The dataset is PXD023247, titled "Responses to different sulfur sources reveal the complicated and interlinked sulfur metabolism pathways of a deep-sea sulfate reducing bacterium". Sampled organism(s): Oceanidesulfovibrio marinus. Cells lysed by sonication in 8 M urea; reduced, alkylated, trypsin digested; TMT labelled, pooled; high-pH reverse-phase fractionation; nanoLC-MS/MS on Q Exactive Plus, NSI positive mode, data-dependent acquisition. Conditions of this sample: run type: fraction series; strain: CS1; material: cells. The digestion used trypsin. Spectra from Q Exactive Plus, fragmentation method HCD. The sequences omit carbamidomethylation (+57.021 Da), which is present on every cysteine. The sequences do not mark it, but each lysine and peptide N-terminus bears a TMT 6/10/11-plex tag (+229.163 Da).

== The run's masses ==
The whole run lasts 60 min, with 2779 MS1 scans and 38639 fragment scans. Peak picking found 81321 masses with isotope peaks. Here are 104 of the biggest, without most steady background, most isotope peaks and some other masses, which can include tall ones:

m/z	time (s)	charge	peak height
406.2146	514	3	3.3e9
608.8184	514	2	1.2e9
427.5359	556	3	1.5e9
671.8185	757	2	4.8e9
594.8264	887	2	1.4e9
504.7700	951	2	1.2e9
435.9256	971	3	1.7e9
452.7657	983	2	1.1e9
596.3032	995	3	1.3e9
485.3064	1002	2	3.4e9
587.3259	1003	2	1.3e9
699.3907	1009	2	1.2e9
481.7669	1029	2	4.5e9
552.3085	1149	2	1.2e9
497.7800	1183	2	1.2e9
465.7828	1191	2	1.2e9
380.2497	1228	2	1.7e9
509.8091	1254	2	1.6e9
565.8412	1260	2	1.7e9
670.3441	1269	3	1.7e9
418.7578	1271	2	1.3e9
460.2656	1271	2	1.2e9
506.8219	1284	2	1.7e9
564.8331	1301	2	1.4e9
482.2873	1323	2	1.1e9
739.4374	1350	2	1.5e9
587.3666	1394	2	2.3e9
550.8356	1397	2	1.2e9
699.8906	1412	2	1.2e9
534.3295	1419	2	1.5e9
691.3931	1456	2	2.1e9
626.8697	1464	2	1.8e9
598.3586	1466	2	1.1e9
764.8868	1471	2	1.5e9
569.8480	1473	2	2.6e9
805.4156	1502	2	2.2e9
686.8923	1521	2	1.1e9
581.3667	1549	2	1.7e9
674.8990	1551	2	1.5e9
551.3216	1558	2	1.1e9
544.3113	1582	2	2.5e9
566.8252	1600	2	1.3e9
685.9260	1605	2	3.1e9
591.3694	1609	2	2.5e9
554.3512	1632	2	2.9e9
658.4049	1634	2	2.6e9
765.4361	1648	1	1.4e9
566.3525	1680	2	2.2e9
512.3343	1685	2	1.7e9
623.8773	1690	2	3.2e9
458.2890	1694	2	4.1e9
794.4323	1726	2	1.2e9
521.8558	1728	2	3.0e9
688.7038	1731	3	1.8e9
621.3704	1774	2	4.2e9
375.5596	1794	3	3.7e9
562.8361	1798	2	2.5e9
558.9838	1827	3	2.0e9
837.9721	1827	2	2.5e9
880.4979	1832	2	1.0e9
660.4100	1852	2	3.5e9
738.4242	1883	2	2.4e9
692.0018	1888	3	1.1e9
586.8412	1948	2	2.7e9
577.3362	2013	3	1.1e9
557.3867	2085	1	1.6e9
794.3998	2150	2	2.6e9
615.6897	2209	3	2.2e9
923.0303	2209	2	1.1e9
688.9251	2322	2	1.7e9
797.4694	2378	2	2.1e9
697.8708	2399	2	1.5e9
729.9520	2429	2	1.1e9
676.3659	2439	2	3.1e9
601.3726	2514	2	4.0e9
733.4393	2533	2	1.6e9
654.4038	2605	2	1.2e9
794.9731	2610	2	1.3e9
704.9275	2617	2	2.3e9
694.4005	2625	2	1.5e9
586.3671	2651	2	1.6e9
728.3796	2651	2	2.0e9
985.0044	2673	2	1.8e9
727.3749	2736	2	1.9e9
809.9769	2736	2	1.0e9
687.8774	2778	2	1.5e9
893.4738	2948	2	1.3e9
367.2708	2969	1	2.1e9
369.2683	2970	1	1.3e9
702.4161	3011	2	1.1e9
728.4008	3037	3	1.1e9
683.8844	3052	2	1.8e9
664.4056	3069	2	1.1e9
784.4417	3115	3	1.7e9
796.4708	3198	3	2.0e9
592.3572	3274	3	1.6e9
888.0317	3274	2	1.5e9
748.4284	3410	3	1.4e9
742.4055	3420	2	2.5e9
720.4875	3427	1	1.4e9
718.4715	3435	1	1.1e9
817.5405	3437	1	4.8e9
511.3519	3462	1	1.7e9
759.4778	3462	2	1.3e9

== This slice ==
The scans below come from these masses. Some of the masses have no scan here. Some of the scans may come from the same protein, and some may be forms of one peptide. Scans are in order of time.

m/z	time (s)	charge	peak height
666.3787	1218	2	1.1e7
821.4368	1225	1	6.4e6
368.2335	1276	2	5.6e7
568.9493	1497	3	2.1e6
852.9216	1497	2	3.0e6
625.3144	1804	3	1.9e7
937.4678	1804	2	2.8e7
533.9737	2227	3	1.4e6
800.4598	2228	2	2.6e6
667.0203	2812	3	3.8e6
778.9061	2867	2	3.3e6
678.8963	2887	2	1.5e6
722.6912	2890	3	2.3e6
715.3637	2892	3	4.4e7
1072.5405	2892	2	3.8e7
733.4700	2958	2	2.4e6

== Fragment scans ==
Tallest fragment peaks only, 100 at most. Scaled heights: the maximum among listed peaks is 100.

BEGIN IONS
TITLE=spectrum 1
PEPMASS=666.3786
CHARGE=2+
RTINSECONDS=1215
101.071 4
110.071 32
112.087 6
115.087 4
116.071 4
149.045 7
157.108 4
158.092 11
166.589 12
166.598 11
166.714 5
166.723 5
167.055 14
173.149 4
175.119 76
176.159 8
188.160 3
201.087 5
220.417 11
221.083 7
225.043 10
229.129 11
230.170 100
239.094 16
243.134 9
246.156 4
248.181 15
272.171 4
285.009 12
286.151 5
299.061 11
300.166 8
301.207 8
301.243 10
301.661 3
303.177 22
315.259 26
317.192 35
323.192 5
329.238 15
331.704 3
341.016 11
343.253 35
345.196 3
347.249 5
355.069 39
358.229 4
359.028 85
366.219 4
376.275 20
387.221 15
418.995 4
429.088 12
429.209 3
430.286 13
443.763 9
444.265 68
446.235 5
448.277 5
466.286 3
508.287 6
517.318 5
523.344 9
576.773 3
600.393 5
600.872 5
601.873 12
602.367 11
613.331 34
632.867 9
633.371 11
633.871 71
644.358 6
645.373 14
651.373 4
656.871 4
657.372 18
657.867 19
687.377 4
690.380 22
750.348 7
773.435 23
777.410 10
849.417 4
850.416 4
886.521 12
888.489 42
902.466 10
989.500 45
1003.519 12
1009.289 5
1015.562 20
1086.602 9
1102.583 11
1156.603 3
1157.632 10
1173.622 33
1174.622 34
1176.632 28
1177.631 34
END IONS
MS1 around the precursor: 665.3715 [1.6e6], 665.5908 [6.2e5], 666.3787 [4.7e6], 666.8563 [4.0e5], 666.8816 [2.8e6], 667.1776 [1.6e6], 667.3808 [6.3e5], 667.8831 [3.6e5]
Proposed peptides:
1) ISSQQIEAAR (very strong, 99%)
From: Large ribosomal subunit protein uL16 (rplP, A0A6P1ZD95)
Assignments: cleaved tag 230.170, y1 175.119, y9 989.500, b1 343.253, y3 317.192, a1 315.259, b5 773.435, b7 1015.562, precursor-17^2+ 657.867, precursor-18^2+ 657.372, b4 645.373, b2 430.286, b6 886.521, y1-17 158.092, y2-17 229.129, b9 1157.632, y8 902.466, b8 1086.602, y3-17 300.166, imm. R-17 112.087, b3 517.318, y4 446.235, y2 246.156, y1-18 157.108, imm. Q 101.071, y6 687.377, y4-17 429.209

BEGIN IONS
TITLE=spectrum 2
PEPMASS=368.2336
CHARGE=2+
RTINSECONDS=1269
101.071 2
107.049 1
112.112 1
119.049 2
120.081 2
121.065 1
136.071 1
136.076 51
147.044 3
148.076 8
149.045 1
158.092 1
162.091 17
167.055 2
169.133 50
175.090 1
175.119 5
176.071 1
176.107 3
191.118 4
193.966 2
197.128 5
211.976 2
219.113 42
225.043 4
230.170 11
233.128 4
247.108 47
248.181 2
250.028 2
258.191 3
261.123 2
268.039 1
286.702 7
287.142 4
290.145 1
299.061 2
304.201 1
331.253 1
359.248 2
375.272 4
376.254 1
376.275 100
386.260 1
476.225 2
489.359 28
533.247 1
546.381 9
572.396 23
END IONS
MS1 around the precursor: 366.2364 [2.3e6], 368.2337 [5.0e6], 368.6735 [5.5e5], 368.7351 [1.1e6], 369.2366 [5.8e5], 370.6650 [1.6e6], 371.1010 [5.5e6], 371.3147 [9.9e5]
Proposed peptides: not identified

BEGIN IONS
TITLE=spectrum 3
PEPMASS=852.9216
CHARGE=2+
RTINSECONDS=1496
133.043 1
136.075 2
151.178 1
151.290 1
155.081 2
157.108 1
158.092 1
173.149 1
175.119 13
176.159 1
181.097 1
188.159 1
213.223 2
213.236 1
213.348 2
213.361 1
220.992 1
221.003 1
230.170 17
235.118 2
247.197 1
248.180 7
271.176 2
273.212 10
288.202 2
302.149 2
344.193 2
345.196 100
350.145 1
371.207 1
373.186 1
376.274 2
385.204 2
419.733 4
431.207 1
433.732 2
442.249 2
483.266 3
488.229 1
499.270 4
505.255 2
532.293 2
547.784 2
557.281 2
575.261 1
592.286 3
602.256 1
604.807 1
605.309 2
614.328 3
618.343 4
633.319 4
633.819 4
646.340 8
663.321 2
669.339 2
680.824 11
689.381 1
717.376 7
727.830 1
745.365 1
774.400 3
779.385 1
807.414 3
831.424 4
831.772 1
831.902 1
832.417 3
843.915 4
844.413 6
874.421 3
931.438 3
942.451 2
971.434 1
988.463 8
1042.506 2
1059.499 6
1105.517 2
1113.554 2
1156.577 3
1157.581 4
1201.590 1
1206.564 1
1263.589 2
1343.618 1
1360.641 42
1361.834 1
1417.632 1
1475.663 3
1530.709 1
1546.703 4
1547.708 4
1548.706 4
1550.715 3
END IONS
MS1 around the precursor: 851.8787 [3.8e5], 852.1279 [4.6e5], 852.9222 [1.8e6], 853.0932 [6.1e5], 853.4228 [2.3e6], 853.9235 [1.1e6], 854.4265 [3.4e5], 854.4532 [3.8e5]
Proposed peptides:
1) DPGFAGGPNASGCLR (very strong, 99%)
From: Class I SAM-dependent methyltransferase (E8L03_11895, A0ABX6NHG6)
Assignments: b1 345.196, y14 1360.641, cleaved tag 230.170, y1 175.119, y14^2+ 680.824, b4 646.340, y10 988.463, b5 717.376, precursor-17^2+ 844.413, y11 1059.499, b7 831.424, b3 499.270, a4 618.343, precursor-18^2+ 843.915, b6 774.400, y8 874.421, y5 592.286, y9 931.438, b10 1113.554, y2-17 271.176, int(PG) 155.081, y6 663.321, b2 442.249, y13 1263.589, b9 1042.506, int(PGF) 302.149, y2 288.202, y4 505.255, y12 1206.564, y14-17 1343.618, int(PGFA) 373.186, y1-17 158.092, y10-17 971.434, a5 689.381, y3-17 431.207, y1-18 157.108, b13 1417.632, b14 1530.709, imm. C(cam) 133.043, y4-17 488.229, y5-17 575.261

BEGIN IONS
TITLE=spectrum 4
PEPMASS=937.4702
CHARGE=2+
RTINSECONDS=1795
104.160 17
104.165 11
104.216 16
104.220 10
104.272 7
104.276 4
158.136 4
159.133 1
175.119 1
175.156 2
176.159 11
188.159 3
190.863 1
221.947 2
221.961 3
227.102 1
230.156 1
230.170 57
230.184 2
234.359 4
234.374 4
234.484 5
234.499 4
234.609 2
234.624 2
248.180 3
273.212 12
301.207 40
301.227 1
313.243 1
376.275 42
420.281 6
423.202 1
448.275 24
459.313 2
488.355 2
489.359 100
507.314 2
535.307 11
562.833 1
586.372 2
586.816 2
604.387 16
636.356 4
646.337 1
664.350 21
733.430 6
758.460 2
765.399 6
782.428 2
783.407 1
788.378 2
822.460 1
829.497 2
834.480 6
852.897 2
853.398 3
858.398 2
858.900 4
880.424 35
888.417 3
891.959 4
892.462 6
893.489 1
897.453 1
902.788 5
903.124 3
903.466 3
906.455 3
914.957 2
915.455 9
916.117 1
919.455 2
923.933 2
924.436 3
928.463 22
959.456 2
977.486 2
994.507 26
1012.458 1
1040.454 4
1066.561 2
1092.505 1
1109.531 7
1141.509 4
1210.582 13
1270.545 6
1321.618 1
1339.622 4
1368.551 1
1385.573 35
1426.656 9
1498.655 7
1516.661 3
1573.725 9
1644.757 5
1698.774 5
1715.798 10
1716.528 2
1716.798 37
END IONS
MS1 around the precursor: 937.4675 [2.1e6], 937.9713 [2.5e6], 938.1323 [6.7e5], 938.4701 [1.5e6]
Proposed peptides:
1) AFSETDCTEDLK (very strong, 99%)
From: Alpha/beta hydrolase (E8L03_09060, A0ABX6NHH8)
Assignments: y2 489.359, cleaved tag 230.170, y1 376.275, b1 301.207, b6 880.424, b10 1385.573, y6 994.507, b2 448.275, precursor-18^2+ 928.463, b4 664.350, y3 604.387, y8 1210.582, a1 273.212, b3 535.307, y11 1573.725, y10 1426.656, b11 1498.655, y7 1109.531, b5 765.399, b9 1270.545, y4 733.430, y5 834.480, a2 420.281, b7 1040.454, a4 636.356, b8 1141.509, y9 1339.622, y6-17 977.486, a3 507.314, y3-18 586.372, a7 1012.458, b4-18 646.337, y9-18 1321.618, y7-17 1092.505

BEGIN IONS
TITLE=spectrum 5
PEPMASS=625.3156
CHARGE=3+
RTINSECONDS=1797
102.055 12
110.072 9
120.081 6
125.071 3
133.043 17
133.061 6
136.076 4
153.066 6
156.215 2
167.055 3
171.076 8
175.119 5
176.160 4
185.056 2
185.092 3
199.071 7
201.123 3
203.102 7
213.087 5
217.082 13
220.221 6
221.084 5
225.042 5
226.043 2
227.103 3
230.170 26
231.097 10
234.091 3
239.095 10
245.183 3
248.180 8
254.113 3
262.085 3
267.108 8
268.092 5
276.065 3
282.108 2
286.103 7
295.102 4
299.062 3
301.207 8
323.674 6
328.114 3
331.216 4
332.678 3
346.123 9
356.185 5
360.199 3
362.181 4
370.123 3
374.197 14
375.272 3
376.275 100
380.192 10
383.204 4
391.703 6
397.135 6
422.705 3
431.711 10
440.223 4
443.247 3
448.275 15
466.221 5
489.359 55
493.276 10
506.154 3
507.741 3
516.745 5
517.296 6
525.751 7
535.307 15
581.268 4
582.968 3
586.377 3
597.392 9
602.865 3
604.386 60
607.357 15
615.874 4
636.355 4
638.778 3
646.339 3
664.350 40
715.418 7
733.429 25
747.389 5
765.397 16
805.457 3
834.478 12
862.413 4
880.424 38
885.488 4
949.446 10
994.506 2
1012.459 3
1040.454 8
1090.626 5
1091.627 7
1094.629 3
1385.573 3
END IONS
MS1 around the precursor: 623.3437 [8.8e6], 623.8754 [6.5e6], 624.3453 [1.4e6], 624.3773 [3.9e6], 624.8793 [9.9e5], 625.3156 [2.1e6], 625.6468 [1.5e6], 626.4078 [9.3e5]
The same neutral mass as scan 4, at another charge and at about the same time. Shared peaks include that scan's b7, b10, y1, y2, y3, y4, y5 and y6.
Proposed peptides:
1) AFSETDCTEDLK (very strong, 99%)
From: Alpha/beta hydrolase (E8L03_09060, A0ABX6NHH8)
Assignments: y1 376.275, y3 604.386, y2 489.359, b4 664.350, b6 880.424, cleaved tag 230.170, y4 733.429, imm. C(cam) 133.043, b5 765.397, b2 448.275, b3 535.307, int(SE) 217.082, imm. E 102.055, y5 834.478, int(ET) 231.097, int(ETD) 346.123, b7 1040.454, b1 301.207, int(ET-28) 203.102, y4-18 715.418, int(SE-18) 199.071, imm. F 120.081, b3-18 517.296, int(ET-18) 213.087, b5-18 747.389, b6-18 862.413, a4 636.355, a7 1012.459, int(ETD-18) 328.114, y3-18 586.377, b4-18 646.339, int(ETDC) 506.154, b10 1385.573, int(DC) 276.065, y2^2+ 245.183, int(CT) 262.085, int(CT-28) 234.091, y6 994.506

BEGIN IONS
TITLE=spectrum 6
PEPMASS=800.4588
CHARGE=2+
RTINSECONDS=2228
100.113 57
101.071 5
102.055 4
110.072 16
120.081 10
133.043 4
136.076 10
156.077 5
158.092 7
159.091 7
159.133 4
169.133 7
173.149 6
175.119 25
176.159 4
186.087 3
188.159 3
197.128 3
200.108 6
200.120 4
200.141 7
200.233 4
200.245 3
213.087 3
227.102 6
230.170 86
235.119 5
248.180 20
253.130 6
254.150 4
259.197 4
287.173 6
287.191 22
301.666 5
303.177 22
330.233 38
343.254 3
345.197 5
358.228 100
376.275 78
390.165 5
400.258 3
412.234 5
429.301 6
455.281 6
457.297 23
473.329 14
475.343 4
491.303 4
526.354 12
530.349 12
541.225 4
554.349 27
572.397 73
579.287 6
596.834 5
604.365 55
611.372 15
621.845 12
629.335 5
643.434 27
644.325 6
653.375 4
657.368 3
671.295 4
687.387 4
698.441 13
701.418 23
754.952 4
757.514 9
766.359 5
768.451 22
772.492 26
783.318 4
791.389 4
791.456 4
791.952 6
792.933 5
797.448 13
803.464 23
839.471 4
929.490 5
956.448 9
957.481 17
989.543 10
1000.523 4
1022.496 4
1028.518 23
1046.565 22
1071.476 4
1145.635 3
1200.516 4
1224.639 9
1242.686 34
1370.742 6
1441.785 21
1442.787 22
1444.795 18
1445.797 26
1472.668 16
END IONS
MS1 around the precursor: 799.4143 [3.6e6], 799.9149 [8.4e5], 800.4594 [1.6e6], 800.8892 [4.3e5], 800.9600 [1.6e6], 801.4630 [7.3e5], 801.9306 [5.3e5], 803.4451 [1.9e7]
Proposed peptides:
1) GAPVGWCAPVK (very strong, 99%)
From: Large ribosomal subunit protein uL16 (rplP, A0A6P1ZD95)
Assignments: b2 358.228, cleaved tag 230.170, y1 376.275, y3 572.397, a2 330.233, y9 1242.686, b4 554.349, y4 643.434, y5 803.464, b8 1028.518, y7 1046.565, b1 287.191, b7 957.481, b5 611.372, b6 797.448, y9^2+ 621.845, a4 526.354, y6 989.543, b10 1224.639, imm. W 159.091, int(PV-28) 169.133, precursor-18^2+ iso1 791.952, b3 455.281, a7 929.490, int(PVGWCA) 671.295, a1 259.197, y2 475.343, imm. C(cam) 133.043, precursor-18^2+ 791.456, a8 1000.523, int(PVG) 254.150, int(PV) 197.128, y10^2+ 657.368, y8 1145.635

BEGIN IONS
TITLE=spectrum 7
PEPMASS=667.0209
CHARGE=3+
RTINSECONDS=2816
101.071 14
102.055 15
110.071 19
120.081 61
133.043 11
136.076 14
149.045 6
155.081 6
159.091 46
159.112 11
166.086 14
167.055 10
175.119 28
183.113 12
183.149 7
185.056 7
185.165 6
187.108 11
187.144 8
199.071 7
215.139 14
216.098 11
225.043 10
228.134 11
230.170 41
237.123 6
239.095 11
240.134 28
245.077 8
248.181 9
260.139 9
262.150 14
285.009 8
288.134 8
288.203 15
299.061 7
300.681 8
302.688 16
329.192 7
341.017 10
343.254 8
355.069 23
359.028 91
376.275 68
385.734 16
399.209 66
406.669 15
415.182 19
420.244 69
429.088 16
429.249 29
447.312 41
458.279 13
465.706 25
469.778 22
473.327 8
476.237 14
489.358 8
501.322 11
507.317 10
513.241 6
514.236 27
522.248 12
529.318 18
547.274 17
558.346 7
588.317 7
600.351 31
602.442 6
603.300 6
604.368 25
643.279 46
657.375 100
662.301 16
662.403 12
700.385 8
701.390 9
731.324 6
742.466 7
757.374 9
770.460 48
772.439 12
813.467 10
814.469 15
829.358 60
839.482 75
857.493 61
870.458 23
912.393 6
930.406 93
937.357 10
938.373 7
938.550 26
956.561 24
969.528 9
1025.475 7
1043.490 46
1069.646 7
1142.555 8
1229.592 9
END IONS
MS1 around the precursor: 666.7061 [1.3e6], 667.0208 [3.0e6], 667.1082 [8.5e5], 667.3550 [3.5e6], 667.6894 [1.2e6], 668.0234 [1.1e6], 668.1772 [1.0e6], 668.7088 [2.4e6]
Proposed peptides:
1) IDAAGLSVLTWEDHSR (very strong, 99%)
From: Class I SAM-dependent methyltransferase (E8L03_11895, A0ABX6NHG6)
Assignments: b5 657.375, y7 930.406, b7-18 839.482, y3 399.209, b7 857.493, y6 829.358, b6 770.460, y5 643.279, imm. W 159.091, y8 1043.490, cleaved tag 230.170, b4 600.351, y1 175.119, y4 514.236, b8-18 938.550, y7^2+ 465.706, b8 956.561, imm. H 110.071, y6^2+ 415.182, b3 529.318, y6-17^2+ 406.669, imm. E 102.055, int(LT) 215.139, y2 262.150, b2 458.279, y8^2+ 522.248, int(SV-28) 159.112, a3 501.322, int(SV) 187.108, int(TW-28) 260.139, y10 1229.592, y9 1142.555, int(TW) 288.134, b1 343.254, int(ED) 245.077, int(LT-28) 187.144, b9 1069.646, y8-18 1025.475, a6 742.466, y8-18^2+ 513.241, y7-18 912.393
Further peaks fit a co-eluting peptide: MDADCDPTDFEHQEFLDEIESQAK (5+), giving y1 376.275, y2 447.312, b2 476.237, b3 547.274, b4 662.301, y4 662.403, b6 937.357

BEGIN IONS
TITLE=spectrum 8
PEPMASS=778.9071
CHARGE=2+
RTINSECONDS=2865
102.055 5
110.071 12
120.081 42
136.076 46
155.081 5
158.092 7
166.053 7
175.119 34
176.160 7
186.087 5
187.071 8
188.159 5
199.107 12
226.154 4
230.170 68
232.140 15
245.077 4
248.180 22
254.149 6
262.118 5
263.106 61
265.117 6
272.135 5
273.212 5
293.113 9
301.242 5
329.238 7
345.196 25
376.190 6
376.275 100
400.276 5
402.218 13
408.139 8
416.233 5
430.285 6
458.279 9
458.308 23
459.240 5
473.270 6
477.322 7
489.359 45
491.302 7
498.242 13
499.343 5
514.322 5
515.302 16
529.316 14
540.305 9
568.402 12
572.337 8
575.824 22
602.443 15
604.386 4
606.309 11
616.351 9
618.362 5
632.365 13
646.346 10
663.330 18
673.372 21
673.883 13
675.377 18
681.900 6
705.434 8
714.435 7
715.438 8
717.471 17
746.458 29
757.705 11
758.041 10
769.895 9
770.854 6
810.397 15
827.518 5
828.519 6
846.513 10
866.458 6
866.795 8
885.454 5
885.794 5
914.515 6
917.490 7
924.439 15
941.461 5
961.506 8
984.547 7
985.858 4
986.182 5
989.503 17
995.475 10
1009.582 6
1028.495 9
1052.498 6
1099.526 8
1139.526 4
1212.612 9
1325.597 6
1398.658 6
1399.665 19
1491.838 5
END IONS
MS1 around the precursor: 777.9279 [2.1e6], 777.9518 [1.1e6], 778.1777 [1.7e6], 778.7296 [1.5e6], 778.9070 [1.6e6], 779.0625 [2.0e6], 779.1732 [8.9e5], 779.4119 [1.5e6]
Proposed peptides:
1) DLASGPFFGFNR (very strong, 99%)
From: Alpha/beta hydrolase (E8L03_09060, A0ABX6NHH8)
Assignments: cleaved tag 230.170, imm. F 120.081, y1 175.119, b1 345.196, b5 673.372, y8-17 924.439, b3 529.316, y11 1212.612, b2 458.279, precursor-18^2+ 769.895, b4 616.351, y9 1028.495, y10 1099.526, b7 917.490, y1-17 158.092, a2 430.285, y8 941.461, y2-17 272.135

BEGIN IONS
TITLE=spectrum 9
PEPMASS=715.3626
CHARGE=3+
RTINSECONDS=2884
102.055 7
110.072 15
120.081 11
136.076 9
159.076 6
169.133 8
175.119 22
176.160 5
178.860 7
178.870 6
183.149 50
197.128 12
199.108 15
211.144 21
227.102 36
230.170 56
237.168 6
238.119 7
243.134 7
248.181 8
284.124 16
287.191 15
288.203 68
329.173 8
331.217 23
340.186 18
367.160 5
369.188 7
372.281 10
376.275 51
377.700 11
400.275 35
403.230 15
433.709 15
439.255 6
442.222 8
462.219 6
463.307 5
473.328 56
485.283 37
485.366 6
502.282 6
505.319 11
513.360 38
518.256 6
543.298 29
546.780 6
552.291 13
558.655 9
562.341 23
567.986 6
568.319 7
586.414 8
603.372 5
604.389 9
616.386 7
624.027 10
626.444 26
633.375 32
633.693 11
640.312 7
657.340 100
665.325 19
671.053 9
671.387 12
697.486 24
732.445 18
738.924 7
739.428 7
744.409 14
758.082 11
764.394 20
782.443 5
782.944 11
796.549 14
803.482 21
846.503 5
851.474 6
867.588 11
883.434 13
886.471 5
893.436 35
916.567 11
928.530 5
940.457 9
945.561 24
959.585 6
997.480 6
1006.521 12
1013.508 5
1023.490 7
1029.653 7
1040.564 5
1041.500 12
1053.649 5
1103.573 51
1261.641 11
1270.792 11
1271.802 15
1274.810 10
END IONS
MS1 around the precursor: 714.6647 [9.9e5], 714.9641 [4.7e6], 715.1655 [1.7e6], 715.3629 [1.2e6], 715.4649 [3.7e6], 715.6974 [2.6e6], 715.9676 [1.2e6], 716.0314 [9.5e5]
Proposed peptides:
1) TPDNPEGTPIEVFDDLR (very strong, 99%)
From: Alpha/beta hydrolase (E8L03_09060, A0ABX6NHH8)
Assignments: b4 657.340, y2 288.203, cleaved tag 230.170, y9 1103.573, a2 400.275, y7 893.436, b3 543.298, b1 331.217, y1 175.119, y6 764.394, y5 665.325, int(PIE) 340.186, int(PEG) 284.124, y3 403.230, b6 883.434, y9^2+ 552.291, y8 1006.521, b8 1041.500, imm. F 120.081, y11 1261.641, b7 940.457, imm. E 102.055, b4-17 640.312, b8-18 1023.490, y4 518.256, int(PIEV) 439.255, a8 1013.508
Further peaks fit a co-eluting peptide: GLLLAVAGEK (2+), giving y1 376.275, y2 505.319, b3 513.360, y3 562.341, b4 626.444, y4 633.375, y5 732.445, b6 796.549, y6 803.482, b7 867.588, y7 916.567, y8 1029.653, b9 1053.649

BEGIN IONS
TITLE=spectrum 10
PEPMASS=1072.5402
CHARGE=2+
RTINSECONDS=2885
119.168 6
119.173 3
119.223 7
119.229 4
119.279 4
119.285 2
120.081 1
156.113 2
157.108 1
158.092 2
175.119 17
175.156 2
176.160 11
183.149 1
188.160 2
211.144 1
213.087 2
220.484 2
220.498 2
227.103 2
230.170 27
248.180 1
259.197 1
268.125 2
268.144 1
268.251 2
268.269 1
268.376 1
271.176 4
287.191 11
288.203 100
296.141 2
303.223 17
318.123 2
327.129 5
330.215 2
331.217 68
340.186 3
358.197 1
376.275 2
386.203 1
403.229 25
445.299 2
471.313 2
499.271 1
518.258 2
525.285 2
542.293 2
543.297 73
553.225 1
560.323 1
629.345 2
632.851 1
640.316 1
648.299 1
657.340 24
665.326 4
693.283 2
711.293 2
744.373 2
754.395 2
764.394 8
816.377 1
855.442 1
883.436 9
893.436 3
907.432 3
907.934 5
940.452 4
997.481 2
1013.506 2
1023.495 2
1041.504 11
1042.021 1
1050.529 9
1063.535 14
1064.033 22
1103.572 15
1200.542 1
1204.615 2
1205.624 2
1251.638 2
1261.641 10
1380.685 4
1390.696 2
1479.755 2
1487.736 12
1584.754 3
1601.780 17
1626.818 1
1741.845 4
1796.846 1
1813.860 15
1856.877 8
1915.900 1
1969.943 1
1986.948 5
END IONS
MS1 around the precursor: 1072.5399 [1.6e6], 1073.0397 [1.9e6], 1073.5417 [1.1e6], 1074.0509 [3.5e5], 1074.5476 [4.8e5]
Same neutral mass as scan 9, at another charge and at about the same time. Recurring here: that scan's y2, y3, y4, y5, y6, y7, y9 and y11.
Proposed peptides:
1) TPDNPEGTPIEVFDDLR (very strong, 99%)
From: Alpha/beta hydrolase (E8L03_09060, A0ABX6NHH8)
Assignments: y2 288.203, b3 543.297, b1 331.217, cleaved tag 230.170, y3 403.229, b4 657.340, precursor-17^2+ 1064.033, y1 175.119, y14 1601.780, a1 303.223, y9 1103.572, y16 1813.860, precursor-18^2+ 1063.535, y13 1487.736, b8 1041.504, y11 1261.641, b6 883.436, b15 1856.877, y6 764.394, int(PDN) 327.129, y16^2+ iso1 907.934, b11 1380.685, y5 665.326, b14 1741.845, y2-17 271.176, b7 940.452, y16^2+ 907.432, int(PIE) 340.186, y7 893.436, y14-17 1584.754, a4 629.345, b8-18 1023.495, int(PD) 213.087, y1-17 158.092, y4 518.258, y12 1390.696, a8 1013.506, y10 iso1 1205.624, b12 1479.755, int(PE) 227.103, y10 1204.615, b3-18 525.285, b10 1251.638, b5 754.395, y13^2+ 744.373, b16 1969.943, int(PI-28) 183.149, int(PDNPE) 553.225, b4-17 640.316, y1-18 157.108, y3-17 386.203, y5-17 648.299, a6 855.442, int(PI) 211.144, y16-17 1796.846, imm. F 120.081, b13 1626.818

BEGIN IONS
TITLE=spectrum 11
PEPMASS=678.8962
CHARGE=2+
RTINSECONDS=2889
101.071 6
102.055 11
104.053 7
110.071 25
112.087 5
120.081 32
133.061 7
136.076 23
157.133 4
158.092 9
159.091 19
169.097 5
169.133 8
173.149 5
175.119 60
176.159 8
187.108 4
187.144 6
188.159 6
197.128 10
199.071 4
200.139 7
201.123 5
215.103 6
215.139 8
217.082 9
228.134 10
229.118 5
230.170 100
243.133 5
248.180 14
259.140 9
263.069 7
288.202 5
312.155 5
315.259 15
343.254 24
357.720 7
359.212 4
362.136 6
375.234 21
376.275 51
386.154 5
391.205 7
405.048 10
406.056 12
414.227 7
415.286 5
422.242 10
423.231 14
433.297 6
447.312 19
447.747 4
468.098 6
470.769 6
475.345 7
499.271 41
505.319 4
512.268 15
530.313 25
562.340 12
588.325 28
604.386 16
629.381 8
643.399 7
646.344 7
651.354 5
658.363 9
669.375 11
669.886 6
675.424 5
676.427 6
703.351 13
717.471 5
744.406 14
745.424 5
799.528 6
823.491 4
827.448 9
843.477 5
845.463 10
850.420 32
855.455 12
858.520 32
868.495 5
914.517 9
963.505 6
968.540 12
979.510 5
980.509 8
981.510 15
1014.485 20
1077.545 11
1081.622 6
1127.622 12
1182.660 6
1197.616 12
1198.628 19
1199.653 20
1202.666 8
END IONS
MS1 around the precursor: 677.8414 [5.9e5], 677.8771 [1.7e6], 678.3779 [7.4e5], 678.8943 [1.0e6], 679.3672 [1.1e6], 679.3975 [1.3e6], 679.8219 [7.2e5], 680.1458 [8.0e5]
Proposed peptides:
1) PGDLGWIITR (very strong, 99%)
From: MarR family transcriptional regulator (E8L03_18515, A0ABX6NJE0)
Assignments: cleaved tag 230.170, y1 175.119, b3 499.271, y7 858.520, imm. W 159.091, b6 855.455, b7 968.540, b5 669.375, y2-17 259.140, y1-17 158.092, precursor-18^2+ 669.886, b8 1081.622, b9 1182.660, imm. R-17 112.087

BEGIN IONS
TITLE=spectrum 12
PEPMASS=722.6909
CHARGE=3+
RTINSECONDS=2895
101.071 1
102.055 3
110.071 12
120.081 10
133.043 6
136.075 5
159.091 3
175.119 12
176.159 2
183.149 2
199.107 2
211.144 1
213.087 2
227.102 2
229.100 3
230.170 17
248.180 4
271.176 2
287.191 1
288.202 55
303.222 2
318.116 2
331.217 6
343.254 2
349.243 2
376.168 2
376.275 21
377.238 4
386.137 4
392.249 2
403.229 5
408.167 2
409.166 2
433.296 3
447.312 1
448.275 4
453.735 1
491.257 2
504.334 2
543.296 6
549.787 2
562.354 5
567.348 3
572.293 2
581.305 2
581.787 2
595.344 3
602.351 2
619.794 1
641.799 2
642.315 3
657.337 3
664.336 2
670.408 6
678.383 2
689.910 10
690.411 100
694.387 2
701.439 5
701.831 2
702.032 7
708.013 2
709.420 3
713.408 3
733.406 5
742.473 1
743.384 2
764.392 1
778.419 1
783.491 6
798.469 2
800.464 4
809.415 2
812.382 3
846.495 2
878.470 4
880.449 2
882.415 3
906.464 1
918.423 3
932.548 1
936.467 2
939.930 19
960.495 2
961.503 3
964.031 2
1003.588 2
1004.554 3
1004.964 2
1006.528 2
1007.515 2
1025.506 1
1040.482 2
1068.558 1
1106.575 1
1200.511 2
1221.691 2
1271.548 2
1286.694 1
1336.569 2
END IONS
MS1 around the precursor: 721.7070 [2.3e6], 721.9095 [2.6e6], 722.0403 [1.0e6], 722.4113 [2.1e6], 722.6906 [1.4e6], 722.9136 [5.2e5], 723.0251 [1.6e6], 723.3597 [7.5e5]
Against scan 9, the neutral mass is about 21.98 Da heavier. The peaks in common include scan 9's b1, b3, b4, y1, y2, y3 and y6.
Proposed peptides:
1) TPDNPEGTPIEVFDDLR, carrying a sodium ion in place of a proton (+21.982 Da) at an undetermined site (strong, 90%)
From: Alpha/beta hydrolase (E8L03_09060, A0ABX6NHH8)
Assignments: y2 288.202, cleaved tag 230.170, y1 175.119, imm. F 120.081, b1 331.217, b3 543.296, y3 403.229, b4 657.337, y16^2+ 918.423, imm. E 102.055, y14^2+ 812.382, y11^2+ 642.315, a1 303.222, y2-17 271.176, y6 764.392

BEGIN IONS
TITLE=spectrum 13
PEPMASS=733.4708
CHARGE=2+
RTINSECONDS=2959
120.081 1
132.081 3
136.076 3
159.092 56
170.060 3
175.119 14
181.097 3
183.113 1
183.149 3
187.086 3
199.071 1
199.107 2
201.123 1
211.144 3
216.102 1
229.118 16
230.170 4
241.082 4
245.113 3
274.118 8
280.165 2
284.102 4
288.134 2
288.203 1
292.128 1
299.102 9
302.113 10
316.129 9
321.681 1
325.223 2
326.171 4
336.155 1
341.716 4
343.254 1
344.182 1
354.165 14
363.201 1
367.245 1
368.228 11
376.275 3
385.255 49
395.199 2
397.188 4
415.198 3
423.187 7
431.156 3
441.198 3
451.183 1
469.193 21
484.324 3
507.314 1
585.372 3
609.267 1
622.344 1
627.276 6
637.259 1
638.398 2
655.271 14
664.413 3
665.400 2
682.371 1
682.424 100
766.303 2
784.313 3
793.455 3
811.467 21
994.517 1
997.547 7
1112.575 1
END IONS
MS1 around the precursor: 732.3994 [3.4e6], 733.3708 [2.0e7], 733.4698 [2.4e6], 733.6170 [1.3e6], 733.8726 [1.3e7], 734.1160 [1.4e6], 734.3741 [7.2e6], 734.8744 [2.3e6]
Proposed peptides:
1) LAEAAVVVVPLR (weak, 45%)
2) another sequence or form (weak, 55%)
From: Glycosyltransferase (E8L03_03015, A0ABX6NCP8), if the peptide is right
Assignments: y3 385.255, y1 175.119, y3-17 368.228, cleaved tag 230.170, y4 484.324, b1 343.254, y3-18 367.245, y2 288.203

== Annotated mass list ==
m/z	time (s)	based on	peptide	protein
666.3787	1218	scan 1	ISSQQIEAAR	rplP
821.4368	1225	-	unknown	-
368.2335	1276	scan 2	unknown	-
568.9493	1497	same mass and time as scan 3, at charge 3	DPGFAGGPNASGCLR	Class I SAM-dependent methyltransferase (A0ABX6NHG6)
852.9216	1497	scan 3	DPGFAGGPNASGCLR	Class I SAM-dependent methyltransferase (A0ABX6NHG6)
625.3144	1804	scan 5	AFSETDCTEDLK	Alpha/beta hydrolase (A0ABX6NHH8)
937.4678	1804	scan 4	AFSETDCTEDLK	Alpha/beta hydrolase (A0ABX6NHH8)
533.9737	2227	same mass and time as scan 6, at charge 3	GAPVGWCAPVK	rplP
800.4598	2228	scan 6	GAPVGWCAPVK	rplP
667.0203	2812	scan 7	IDAAGLSVLTWEDHSR	Class I SAM-dependent methyltransferase (A0ABX6NHG6)
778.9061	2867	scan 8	DLASGPFFGFNR	Alpha/beta hydrolase (A0ABX6NHH8)
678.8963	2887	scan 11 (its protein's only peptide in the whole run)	PGDLGWIITR	MarR family transcriptional regulator (A0ABX6NJE0) (rests on one peptide)
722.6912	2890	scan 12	TPDNPEGTPIEVFDDLR + a sodium ion in place of a proton (+21.982 Da) (site open)	Alpha/beta hydrolase (A0ABX6NHH8)
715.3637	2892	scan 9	TPDNPEGTPIEVFDDLR	Alpha/beta hydrolase (A0ABX6NHH8)
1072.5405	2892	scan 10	TPDNPEGTPIEVFDDLR	Alpha/beta hydrolase (A0ABX6NHH8)
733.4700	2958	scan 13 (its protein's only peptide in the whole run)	LAEAAVVVVPLR (only a guess)	Glycosyltransferase (A0ABX6NCP8), if the peptide is right (rests on one peptide)

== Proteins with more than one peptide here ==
- Scans 1 and 6: 2 peptides of Large ribosomal subunit protein uL16 (rplP, A0A6P1ZD95). These scans cover residues 42-51 and 88-98 of its 137 residues.
- Scans 3 and 7: 2 peptides of Class I SAM-dependent methyltransferase (E8L03_11895, A0ABX6NHG6). These scans cover residues 147-161 and 173-188 of its 245 residues.
- Scans 4, 5, 8, 9, 10 and 12: 3 peptides of Alpha/beta hydrolase (E8L03_09060, A0ABX6NHH8). These scans cover residues 129-145, 158-169 and 200-211 of its 274 residues.